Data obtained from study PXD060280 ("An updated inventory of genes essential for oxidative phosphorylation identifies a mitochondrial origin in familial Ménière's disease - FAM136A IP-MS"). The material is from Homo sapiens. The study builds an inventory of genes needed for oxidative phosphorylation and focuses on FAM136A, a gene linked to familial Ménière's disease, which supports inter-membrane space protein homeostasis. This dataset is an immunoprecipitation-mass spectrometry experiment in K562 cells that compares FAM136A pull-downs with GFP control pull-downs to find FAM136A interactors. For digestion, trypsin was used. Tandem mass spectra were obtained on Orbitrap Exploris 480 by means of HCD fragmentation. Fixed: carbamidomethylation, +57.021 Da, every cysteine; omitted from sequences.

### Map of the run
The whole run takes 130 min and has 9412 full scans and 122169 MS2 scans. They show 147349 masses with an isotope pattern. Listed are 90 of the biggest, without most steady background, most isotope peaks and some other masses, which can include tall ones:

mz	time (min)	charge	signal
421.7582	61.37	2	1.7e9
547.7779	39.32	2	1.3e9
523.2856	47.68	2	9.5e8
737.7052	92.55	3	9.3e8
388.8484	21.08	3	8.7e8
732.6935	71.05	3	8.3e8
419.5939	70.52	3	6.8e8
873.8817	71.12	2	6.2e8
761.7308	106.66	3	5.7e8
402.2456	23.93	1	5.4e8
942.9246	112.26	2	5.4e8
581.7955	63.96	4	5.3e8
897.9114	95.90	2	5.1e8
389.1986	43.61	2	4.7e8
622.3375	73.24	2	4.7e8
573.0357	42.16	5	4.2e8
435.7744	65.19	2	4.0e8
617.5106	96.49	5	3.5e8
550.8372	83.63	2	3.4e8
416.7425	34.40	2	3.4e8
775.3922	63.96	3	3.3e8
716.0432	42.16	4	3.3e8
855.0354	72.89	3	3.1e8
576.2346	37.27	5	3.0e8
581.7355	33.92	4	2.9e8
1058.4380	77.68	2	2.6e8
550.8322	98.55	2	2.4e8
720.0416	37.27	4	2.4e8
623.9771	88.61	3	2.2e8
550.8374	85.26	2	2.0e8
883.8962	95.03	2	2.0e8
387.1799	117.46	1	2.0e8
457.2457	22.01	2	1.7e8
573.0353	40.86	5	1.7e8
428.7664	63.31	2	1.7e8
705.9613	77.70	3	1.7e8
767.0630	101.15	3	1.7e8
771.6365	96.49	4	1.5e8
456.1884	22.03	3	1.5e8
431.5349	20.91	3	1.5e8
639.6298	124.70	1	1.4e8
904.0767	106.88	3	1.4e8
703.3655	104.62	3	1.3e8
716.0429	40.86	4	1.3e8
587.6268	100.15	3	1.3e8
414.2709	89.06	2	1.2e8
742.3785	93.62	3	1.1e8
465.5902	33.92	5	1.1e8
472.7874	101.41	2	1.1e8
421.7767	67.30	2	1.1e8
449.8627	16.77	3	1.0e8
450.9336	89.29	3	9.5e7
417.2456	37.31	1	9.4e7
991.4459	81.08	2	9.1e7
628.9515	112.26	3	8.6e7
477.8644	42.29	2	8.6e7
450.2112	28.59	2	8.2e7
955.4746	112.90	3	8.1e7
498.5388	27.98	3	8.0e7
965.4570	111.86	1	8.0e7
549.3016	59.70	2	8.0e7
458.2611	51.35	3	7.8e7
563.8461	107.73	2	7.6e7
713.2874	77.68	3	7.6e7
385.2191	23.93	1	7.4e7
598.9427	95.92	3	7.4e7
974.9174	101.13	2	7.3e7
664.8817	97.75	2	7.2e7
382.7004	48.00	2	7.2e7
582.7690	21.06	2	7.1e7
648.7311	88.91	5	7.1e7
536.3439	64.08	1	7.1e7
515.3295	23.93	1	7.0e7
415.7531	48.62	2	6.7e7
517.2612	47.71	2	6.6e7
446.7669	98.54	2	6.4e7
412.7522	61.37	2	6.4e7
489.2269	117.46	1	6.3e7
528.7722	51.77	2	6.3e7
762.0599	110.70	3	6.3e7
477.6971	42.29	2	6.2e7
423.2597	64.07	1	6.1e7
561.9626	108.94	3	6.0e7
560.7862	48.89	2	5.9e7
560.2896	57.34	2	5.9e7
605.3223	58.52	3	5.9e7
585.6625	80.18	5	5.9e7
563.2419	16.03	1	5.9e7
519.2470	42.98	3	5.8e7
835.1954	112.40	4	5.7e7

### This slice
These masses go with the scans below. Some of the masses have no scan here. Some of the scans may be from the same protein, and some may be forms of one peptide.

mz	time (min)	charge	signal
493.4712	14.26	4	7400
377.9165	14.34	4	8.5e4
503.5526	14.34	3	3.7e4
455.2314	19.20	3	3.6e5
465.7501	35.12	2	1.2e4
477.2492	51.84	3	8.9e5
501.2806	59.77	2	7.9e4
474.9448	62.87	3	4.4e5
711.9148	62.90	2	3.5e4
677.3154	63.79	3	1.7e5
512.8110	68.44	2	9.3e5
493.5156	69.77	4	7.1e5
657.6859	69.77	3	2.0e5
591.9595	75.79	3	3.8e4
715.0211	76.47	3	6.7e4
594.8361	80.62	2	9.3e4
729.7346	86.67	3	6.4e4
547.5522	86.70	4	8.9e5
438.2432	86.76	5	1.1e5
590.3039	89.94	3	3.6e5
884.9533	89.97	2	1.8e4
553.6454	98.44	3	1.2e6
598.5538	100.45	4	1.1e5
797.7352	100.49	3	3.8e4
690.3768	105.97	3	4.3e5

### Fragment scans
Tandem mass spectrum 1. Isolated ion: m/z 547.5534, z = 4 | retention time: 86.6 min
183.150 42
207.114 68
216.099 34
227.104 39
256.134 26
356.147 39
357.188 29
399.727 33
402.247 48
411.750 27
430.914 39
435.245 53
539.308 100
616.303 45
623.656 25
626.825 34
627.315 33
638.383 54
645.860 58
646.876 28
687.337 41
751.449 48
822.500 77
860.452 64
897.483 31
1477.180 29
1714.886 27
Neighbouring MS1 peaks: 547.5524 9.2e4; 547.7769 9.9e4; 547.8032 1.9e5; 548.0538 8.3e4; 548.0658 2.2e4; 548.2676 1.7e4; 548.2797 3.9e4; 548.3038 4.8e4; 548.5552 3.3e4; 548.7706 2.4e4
Identified fragments: int PE = 227.104; b4-H2O++ = 256.134; int PEE = 356.147; b6++ = 357.188; y3 = 402.247; y7++ = 411.750; y11+++ = 430.914; y4 = 539.308; b5 = 616.303; y5 = 638.383; y11++ = 645.860; y6 = 751.449; y7 = 822.500; b8 = 897.483
Call: REDKSPIAPEELALVHNLR
Certainty: 90%
From: Small ribosomal subunit protein mS29 (DAP3, P51398)

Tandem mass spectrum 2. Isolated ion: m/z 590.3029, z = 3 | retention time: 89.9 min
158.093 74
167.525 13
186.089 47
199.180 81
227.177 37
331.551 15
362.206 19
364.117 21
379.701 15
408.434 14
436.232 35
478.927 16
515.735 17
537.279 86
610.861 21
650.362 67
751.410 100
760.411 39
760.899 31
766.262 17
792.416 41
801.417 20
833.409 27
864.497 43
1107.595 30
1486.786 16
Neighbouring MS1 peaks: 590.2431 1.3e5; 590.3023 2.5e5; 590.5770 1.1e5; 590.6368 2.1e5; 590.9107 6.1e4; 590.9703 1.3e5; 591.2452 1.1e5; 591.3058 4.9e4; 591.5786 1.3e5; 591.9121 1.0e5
Identified fragments: a2 = 158.093; b2 = 186.089; int LTF = 362.206; int SEM[+15.9949] = 364.117; y3 = 436.232; y4 = 537.279; y10++ = 610.861; y5 = 650.362; y6 = 751.410; y13-CH4SO++ = 760.411; y13++ = 792.416; y7 = 864.497
Call: NASEM[+15.9949]IDKLTLTFNR
Certainty: 99%
From: ATP synthase F(1) complex subunit gamma, mitochondrial (ATP5F1C, P36542)

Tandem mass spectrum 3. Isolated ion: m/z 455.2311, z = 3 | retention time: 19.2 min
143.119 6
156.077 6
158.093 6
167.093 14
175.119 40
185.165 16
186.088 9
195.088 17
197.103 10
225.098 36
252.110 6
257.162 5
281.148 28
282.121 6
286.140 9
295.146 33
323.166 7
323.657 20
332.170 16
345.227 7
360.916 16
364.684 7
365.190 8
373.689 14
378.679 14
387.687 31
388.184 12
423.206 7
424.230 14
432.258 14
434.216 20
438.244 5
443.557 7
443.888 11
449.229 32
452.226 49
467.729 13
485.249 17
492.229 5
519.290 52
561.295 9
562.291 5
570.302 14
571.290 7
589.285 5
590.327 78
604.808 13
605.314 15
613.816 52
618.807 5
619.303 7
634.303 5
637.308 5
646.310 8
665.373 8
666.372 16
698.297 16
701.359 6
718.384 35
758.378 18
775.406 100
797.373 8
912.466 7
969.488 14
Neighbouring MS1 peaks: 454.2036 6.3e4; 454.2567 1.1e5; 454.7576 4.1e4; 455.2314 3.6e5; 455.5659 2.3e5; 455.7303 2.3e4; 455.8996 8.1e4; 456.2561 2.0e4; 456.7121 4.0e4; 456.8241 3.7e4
Identified fragments: y1-NH3 = 158.093; int GH-CO = 167.093; y1 = 175.119; int GQ = 186.088; int GH = 195.088; a2 = 197.103; b2 = 225.098; int GHG = 252.110; y2-NH3 = 257.162; b3 = 282.121; b6-H2O++ = 286.140; b6++ = 295.146; b7++ = 323.657; y3 = 345.227; b8-H2O++ = 378.679; b8++ = 387.687; b9++ = 423.206; a5 = 424.230; y4 = 432.258; b5-H2O = 434.216; prec-H2O+++ = 449.229; b5 = 452.226; y10++ = 485.249; y5 = 519.290; y12-H2O++ = 561.295; y12++ = 570.302; b6 = 589.285; y6 = 590.327; y13-H2O++ = 604.808; y13-H2O++ 13C = 605.314; y13++ = 613.816; b7 = 646.310; y7-NH3 = 701.359; y7 = 718.384; y8-NH3 = 758.378; y8 = 775.406; y9 = 912.466; y10 = 969.488
Call: HSGIGHGQASSAVR
Certainty: 99%
From: Filaggrin (FLG, P20930)

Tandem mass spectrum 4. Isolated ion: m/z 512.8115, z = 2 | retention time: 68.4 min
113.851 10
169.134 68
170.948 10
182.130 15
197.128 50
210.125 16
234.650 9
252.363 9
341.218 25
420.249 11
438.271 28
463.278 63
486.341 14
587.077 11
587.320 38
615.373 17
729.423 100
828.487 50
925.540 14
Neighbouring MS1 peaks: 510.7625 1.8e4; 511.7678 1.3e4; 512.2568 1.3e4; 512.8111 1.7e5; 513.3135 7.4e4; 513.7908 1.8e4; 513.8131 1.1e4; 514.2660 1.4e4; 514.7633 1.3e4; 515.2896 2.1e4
Identified fragments: a2 = 169.134; b2 = 197.128; y8++ = 463.278; y4 = 486.341; y5 = 615.373; y6 = 729.423; y7 = 828.487; y8 = 925.540
Call: VPVNEVVIR
Certainty: 99%
From: Pentatricopeptide repeat-containing protein 1, mitochondrial (PTCD1, O75127)

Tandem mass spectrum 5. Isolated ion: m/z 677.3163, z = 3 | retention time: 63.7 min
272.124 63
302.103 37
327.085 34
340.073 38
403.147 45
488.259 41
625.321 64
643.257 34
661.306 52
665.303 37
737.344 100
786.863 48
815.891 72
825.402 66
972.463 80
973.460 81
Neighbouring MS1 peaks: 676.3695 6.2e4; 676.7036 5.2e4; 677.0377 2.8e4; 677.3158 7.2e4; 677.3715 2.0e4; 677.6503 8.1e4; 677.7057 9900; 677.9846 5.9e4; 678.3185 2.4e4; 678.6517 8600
Identified fragments: b3 = 272.124; int SGEE = 403.147; y5 = 488.259; y6 = 625.321; y12++ = 665.303; y14++ = 737.344; y15++ = 786.863; y8 = 825.402; y9 = 972.463; y9 13C = 973.460
Call: VGDEGVSGEEVFAEHGGQAR
Certainty: 90%
From: Sarcoplasmic reticulum histidine-rich calcium-binding protein (HRC, P23327)

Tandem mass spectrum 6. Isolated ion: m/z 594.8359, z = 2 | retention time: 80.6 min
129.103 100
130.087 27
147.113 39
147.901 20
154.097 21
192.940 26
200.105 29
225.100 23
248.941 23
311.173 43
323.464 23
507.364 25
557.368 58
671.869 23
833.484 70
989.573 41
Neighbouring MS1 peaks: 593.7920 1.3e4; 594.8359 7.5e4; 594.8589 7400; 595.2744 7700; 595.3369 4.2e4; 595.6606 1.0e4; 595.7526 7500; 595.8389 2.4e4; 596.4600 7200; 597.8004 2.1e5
Identified fragments: y1-H2O = 129.103; y1-NH3 = 130.087; y1 = 147.113; b2 = 200.105; y5 = 557.368; y7 = 833.484; y9 = 989.573
Call: QAGVFEPTIVK
Certainty: 90%
From: T-complex protein 1 subunit alpha (TCP1, P17987)

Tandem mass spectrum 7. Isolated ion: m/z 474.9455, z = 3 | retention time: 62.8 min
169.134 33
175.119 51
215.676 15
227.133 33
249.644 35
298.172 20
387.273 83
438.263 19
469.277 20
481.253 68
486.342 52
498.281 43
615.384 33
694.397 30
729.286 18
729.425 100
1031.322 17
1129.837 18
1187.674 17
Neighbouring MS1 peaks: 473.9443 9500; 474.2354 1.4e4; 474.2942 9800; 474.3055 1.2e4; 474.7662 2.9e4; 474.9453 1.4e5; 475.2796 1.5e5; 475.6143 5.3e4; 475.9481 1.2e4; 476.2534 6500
Against scan 4, the neutral mass is about 398.21 Da heavier. Recurring here: scan 4's y4, y5 and y6.
Identified fragments: y1 = 175.119; b4++ = 249.644; b5++ = 298.172; y3 = 387.273; prec-NH3+++ = 469.277; b4-NH3 = 481.253; y4 = 486.342; b4 = 498.281; y5 = 615.384; b6 = 694.397; y6 = 729.425
Call: QNRVPVNEVVIR
Certainty: 99%
From: Pentatricopeptide repeat-containing protein 1, mitochondrial (PTCD1, O75127)

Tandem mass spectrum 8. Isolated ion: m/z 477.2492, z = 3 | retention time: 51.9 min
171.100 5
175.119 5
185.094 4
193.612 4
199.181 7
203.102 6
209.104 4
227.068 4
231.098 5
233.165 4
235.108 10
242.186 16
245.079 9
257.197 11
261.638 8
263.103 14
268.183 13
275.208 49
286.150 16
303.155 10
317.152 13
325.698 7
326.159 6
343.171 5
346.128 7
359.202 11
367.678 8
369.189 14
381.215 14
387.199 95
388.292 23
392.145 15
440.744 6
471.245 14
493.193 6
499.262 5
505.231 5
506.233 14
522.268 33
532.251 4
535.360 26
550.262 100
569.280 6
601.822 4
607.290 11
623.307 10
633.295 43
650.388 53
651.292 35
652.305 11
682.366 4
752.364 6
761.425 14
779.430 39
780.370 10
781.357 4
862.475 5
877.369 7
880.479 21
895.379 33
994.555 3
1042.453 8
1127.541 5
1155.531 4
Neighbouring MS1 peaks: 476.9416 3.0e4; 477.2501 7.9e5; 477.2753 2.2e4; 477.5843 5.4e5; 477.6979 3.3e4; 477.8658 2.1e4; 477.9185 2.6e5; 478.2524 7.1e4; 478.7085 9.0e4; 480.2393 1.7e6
Identified fragments: int ET-CO = 203.102; int ED-H2O = 227.068; int ET = 231.098; int DF-CO = 235.108; int IK = 242.186; int ED = 245.079; y2-H2O = 257.197; int DF = 263.103; y4++ = 268.183; y2 = 275.208; b2 = 286.150; b5-H2O++ = 317.152; y5++ = 325.698; b5++ = 326.159; a3 = 359.202; b3-H2O = 369.189; y6-H2O++ = 381.215; b3 = 387.199; y3 = 388.292; int EDF = 392.145; y7++ = 440.744; prec-H2O+++ = 471.245; int TEDF = 493.193; int EDFI = 505.231; a4 = 522.268; b4-H2O = 532.251; y4 = 535.360; b4 = 550.262; b5-H2O = 633.295; y5 = 650.388; y6-H2O = 761.425; y6 = 779.430; y7-H2O = 862.475; b7-H2O = 877.369; y7 = 880.479; b7 = 895.379; b8 = 1042.453; a9 = 1127.541; b9 = 1155.531
Call: RETYTEDFIKK
Certainty: 99%
From: Small ribosomal subunit protein uS9m (MRPS9, P82933)

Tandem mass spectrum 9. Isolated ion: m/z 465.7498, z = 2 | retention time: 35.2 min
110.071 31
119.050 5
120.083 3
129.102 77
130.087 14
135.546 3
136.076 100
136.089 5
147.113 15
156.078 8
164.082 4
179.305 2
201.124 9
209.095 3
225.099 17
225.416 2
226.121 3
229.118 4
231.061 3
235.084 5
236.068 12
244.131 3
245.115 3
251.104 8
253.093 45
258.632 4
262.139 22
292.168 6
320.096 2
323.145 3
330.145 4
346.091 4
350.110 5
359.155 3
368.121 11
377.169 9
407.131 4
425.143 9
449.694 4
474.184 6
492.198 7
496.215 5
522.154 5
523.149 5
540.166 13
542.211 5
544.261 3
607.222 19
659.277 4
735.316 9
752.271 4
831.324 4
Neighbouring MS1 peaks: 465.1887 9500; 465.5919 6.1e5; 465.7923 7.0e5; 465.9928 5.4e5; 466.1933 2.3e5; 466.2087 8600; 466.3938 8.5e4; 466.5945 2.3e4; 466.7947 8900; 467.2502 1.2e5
Identified fragments: none made
Call: not identified

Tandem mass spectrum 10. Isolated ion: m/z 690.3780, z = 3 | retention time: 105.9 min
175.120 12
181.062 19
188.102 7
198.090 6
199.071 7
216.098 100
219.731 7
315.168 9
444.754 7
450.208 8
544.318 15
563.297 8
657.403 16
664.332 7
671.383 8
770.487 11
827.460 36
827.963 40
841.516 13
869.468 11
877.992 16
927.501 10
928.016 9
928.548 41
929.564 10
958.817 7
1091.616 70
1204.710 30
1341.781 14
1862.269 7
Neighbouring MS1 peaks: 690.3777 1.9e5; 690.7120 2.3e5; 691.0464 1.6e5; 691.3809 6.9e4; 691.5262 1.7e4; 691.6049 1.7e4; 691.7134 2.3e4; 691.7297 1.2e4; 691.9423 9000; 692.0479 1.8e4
Identified fragments: y1 = 175.120; a2 = 188.102; b2-H2O = 198.090; b2-NH3 = 199.071; b2 = 216.098; b3 = 315.168; int PNTH = 450.208; y5 = 544.318; int PNTHI = 563.297; y6 = 657.403; y12++ = 671.383; y7 = 770.487; y15++ = 827.460; y15++ 13C = 827.963; y8 = 841.516; y16-NH3++ = 869.468; y16++ = 877.992; y17++ = 927.501; y9 = 928.548; y10 = 1091.616; y11 = 1204.710; y12 = 1341.781
Call: SQVTPNTHIYSALINAAIR
Certainty: 99%
From: Pentatricopeptide repeat-containing protein 1, mitochondrial (PTCD1, O75127)

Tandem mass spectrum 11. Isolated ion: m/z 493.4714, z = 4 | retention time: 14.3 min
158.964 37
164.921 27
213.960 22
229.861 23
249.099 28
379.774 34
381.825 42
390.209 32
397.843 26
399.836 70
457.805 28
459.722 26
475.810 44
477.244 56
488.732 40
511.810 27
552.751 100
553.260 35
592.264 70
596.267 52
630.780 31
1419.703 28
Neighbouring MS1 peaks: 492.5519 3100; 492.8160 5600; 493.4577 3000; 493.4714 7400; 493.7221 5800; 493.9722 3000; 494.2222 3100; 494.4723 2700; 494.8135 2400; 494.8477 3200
Identified fragments: y4 = 390.209; b11+++ = 397.843; b8++ = 459.722; y5 = 477.244; b10++ = 552.751; y6 = 592.264; b11++ = 596.267; b12-H2O++ = 630.780
Call: HGSRHQQSADSSTDSGTGR
Certainty: 90%
From: Filaggrin (FLG, P20930)

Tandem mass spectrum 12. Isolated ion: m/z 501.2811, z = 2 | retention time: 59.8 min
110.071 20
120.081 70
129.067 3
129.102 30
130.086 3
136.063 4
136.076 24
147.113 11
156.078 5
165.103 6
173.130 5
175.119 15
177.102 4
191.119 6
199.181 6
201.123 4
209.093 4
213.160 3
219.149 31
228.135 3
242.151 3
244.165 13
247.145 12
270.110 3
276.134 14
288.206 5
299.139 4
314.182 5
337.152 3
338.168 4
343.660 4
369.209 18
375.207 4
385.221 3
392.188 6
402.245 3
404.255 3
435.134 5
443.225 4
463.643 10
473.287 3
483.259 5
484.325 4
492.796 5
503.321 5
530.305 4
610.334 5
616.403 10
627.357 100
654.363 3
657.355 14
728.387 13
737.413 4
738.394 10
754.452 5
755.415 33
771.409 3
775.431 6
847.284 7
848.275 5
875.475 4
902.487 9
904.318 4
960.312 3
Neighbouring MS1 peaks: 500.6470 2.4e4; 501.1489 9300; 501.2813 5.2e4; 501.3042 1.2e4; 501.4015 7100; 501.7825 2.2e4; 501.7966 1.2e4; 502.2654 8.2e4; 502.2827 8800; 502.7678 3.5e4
Identified fragments: F immonium = 120.081; y1 = 175.119; a2 = 219.149; int NL = 228.135; b2 = 247.145; int FQ = 276.134; y2 = 288.206; y5++ = 314.182; b3 = 375.207; y3-NH3 = 385.221; y3 = 402.245; y7-NH3++ = 443.225; y4 = 530.305; y5-NH3 = 610.334; y5 = 627.357; y6-NH3 = 738.394; y6 = 755.415; y7 = 902.487
Call: VFQPQNLR
Certainty: 99%
From: Probable proline--tRNA ligase, mitochondrial (PARS2, Q7L3T8)

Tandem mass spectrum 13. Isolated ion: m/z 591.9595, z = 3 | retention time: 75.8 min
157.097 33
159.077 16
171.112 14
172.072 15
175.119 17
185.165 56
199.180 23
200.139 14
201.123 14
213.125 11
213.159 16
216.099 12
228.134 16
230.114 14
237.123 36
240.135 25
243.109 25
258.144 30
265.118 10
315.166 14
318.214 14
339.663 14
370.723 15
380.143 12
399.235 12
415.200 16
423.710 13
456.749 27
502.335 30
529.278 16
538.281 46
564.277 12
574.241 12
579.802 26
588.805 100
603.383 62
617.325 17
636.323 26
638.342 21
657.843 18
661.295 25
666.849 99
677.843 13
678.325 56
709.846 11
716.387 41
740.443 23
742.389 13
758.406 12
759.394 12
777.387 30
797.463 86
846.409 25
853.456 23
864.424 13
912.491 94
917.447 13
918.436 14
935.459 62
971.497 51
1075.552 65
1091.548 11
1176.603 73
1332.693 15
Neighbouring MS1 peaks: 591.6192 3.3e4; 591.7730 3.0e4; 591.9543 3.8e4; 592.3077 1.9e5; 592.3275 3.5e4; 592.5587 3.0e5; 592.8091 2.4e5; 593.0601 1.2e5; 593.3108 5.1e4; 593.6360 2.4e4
Identified fragments: y1 = 175.119; b3 = 243.109; y3-H2O = 399.235; y5 = 617.325; y11++ = 636.323; b7 = 661.295; y12-CH4SO++ = 677.843; y12++ = 709.846; y6 = 716.387; y7 = 853.456
Call: AGNLM[+15.9949]SAM[+15.9949]LHVEALER
Certainty: 90%
From: Pentatricopeptide repeat-containing protein 1, mitochondrial (PTCD1, O75127)

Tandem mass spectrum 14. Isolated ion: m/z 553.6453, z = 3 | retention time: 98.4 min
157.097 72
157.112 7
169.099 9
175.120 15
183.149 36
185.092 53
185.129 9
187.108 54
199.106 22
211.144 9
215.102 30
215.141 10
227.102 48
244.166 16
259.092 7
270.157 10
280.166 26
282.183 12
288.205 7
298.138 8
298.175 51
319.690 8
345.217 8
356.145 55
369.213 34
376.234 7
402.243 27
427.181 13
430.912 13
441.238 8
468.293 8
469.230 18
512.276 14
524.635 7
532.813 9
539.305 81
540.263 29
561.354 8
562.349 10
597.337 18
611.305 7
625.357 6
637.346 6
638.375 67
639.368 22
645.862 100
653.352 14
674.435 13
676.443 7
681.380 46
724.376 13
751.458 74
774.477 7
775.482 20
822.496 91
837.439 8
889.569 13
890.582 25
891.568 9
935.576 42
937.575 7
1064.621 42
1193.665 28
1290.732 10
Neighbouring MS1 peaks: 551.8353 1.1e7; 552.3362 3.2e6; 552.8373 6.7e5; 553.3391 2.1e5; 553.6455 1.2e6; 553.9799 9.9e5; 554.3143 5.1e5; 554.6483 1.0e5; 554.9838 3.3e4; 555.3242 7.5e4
Compared with scan 1, this peptide measures about 528.27 Da lighter. Recurring here: that scan's y3, y4, y5, y6, y7 and y11++. Moved by the same mass: scan 1's b8 to 369.213 (b4 here).
Identified fragments: a2 = 157.097; int AP = 169.099; y1 = 175.120; int PI-CO = 183.149; b2 = 185.092; int IA = 185.129; int PE-CO = 199.106; int PI = 211.144; int PE = 227.102; int EE = 259.092; y4++ = 270.157; b3-H2O = 280.166; int PIA = 282.183; y2 = 288.205; int APE = 298.138; b3 = 298.175; y5++ = 319.690; int PEE = 356.145; b4 = 369.213; y6++ = 376.234; y3 = 402.243; int APEE = 427.181; y8++ = 468.293; int PEEL = 469.230; y14+++ = 524.635; y9++ = 532.813; y4 = 539.305; int PEELA = 540.263; y10++ = 597.337; y11-NH3++ = 637.346; y5 = 638.375; y11++ = 645.862; int PEELAL = 653.352; y12++ = 681.380; y6 = 751.458; y7 = 822.496; b8 = 837.439; y8 = 935.576; y9 = 1064.621; y10 = 1193.665; y11 = 1290.732
Call: SPIAPEELALVHNLR
Certainty: 99%
From: Small ribosomal subunit protein mS29 (DAP3, P51398)

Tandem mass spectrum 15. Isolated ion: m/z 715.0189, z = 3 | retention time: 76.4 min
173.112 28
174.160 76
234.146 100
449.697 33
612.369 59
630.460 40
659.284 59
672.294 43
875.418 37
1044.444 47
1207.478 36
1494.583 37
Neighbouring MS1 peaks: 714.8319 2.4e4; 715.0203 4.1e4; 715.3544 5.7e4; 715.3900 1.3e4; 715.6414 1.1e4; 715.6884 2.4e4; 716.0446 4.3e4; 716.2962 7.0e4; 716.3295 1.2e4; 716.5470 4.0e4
Identified fragments: y2 = 234.146; b5 = 612.369; y11-H2O++ = 659.284; y6 = 672.294; y9 = 1044.444; y10 = 1207.478
Call: KQLIEPVQYDEQGM[+31.9898]AFSK
Certainty: 35%
Alternative assignments: none of these (65%)
From: Small ribosomal subunit protein uS9m (MRPS9, P82933), if the peptide is right

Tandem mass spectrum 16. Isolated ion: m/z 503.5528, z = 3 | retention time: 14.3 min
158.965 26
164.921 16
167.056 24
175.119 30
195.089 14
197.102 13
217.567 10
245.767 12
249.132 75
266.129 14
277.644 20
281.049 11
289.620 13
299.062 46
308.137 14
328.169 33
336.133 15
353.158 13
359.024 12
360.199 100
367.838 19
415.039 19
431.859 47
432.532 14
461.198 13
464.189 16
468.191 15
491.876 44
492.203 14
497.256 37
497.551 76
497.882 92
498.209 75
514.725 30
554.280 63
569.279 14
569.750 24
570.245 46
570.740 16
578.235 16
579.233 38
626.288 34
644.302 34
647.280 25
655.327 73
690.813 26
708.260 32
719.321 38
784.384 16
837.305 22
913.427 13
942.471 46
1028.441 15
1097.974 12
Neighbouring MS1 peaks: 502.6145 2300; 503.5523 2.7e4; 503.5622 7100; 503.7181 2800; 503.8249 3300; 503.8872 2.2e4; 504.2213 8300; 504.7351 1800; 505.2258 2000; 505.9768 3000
Identified fragments: y1 = 175.119; int GH = 195.089; y4++ = 249.132; y5++ = 277.644; b5-H2O++ = 289.620; y6++ = 328.169; b3-NH3 = 336.133; b3 = 353.158; y3 = 360.199; y11+++ = 431.859; b4-NH3 = 464.189; y4 = 497.256; prec-H2O+++ = 497.551; prec-NH3+++ = 497.882; y9++ = 514.725; y5 = 554.280; y10-H2O++ = 569.750; y10-NH3++ = 570.245; b5-H2O = 578.235; y11++ = 647.280; y6 = 655.327; b6-NH3 = 708.260; b7-NH3 = 837.305; y9 = 1028.441
Call: QSHQDEETGHGQR
Certainty: 99%
From: Sarcoplasmic reticulum histidine-rich calcium-binding protein (HRC, P23327)

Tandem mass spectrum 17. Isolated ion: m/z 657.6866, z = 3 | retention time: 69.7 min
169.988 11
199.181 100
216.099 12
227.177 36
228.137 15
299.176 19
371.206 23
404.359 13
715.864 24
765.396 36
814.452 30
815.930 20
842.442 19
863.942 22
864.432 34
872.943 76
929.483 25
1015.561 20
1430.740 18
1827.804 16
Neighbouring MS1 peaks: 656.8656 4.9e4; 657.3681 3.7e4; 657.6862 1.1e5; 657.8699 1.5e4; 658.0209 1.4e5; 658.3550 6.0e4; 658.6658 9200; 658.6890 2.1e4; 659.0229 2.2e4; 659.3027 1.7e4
Identified fragments: a2 = 199.181; int NT = 216.099; b2 = 227.177; int LN = 228.137; y3 = 371.206; y14++ = 765.396; y15++ = 815.930; y8 = 842.442; y16-H2O++ = 863.942; y16-NH3++ = 864.432; y16++ = 872.943; y17++ = 929.483; b13 = 1430.740
Call: LLNTVEETTKDVSGLHSK
Certainty: 90%
From: Kinesin-like protein KIF11 (KIF11, P52732)

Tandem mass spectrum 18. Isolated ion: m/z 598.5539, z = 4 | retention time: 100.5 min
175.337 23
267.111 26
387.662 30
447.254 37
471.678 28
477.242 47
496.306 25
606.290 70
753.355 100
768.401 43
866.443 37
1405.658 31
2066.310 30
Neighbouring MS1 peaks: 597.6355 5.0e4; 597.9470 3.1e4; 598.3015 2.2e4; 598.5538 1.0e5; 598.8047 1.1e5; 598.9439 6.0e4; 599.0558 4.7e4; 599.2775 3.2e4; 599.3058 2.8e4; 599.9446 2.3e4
Identified fragments: b2 = 267.111; y4 = 477.242; y5 = 606.290; y6 = 753.355; b7 = 768.401; y7 = 866.443
Call: HELFAGIKDGESLQLFEQSSR
Certainty: 90%
From: Phenylalanine--tRNA ligase, mitochondrial (FARS2, O95363)

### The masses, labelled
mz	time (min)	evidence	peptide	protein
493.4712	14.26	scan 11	HGSRHQQSADSSTDSGTGR	FLG
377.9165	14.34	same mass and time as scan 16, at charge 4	QSHQDEETGHGQR	HRC
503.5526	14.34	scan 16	QSHQDEETGHGQR	HRC
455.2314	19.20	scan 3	HSGIGHGQASSAVR	FLG
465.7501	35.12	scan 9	unknown	-
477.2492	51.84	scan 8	RETYTEDFIKK	MRPS9
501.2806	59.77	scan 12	VFQPQNLR	PARS2
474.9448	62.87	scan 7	QNRVPVNEVVIR	PTCD1
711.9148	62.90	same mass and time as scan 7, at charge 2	QNRVPVNEVVIR	PTCD1
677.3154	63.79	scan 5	VGDEGVSGEEVFAEHGGQAR	HRC
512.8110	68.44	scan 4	VPVNEVVIR	PTCD1
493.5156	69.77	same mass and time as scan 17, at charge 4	LLNTVEETTKDVSGLHSK	KIF11
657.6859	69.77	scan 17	LLNTVEETTKDVSGLHSK	KIF11
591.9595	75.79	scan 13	AGNLM[+15.9949]SAM[+15.9949]LHVEALER	PTCD1
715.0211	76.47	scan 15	KQLIEPVQYDEQGM[+31.9898]AFSK (only a guess)	MRPS9, if the peptide is right
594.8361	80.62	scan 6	QAGVFEPTIVK	TCP1
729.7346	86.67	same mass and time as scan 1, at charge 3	REDKSPIAPEELALVHNLR	DAP3
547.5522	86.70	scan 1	REDKSPIAPEELALVHNLR	DAP3
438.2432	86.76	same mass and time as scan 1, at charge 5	REDKSPIAPEELALVHNLR	DAP3
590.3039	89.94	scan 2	NASEM[+15.9949]IDKLTLTFNR	ATP5F1C
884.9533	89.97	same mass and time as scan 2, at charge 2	NASEM[+15.9949]IDKLTLTFNR	ATP5F1C
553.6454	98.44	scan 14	SPIAPEELALVHNLR	DAP3
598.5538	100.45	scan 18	HELFAGIKDGESLQLFEQSSR	FARS2
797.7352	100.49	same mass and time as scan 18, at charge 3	HELFAGIKDGESLQLFEQSSR	FARS2
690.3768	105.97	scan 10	SQVTPNTHIYSALINAAIR	PTCD1

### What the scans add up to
- Scans 1 and 14: 2 peptides of Small ribosomal subunit protein mS29 (DAP3, P51398). These scans cover residues 276-294 of its 398 residues.
- Scans 3 and 11: 2 peptides of Filaggrin (FLG, P20930). These scans cover residues 1681-1699 and 2019-2032 of its 4061 residues.
- Scans 4, 7, 10 and 13: 4 peptides of Pentatricopeptide repeat-containing protein 1, mitochondrial (PTCD1, O75127). These scans cover residues 371-386, 581-599 and 615-626 of its 700 residues.
- Scans 5 and 16: 2 peptides of Sarcoplasmic reticulum histidine-rich calcium-binding protein (HRC, P23327). These scans cover residues 113-132 and 443-455 of its 699 residues.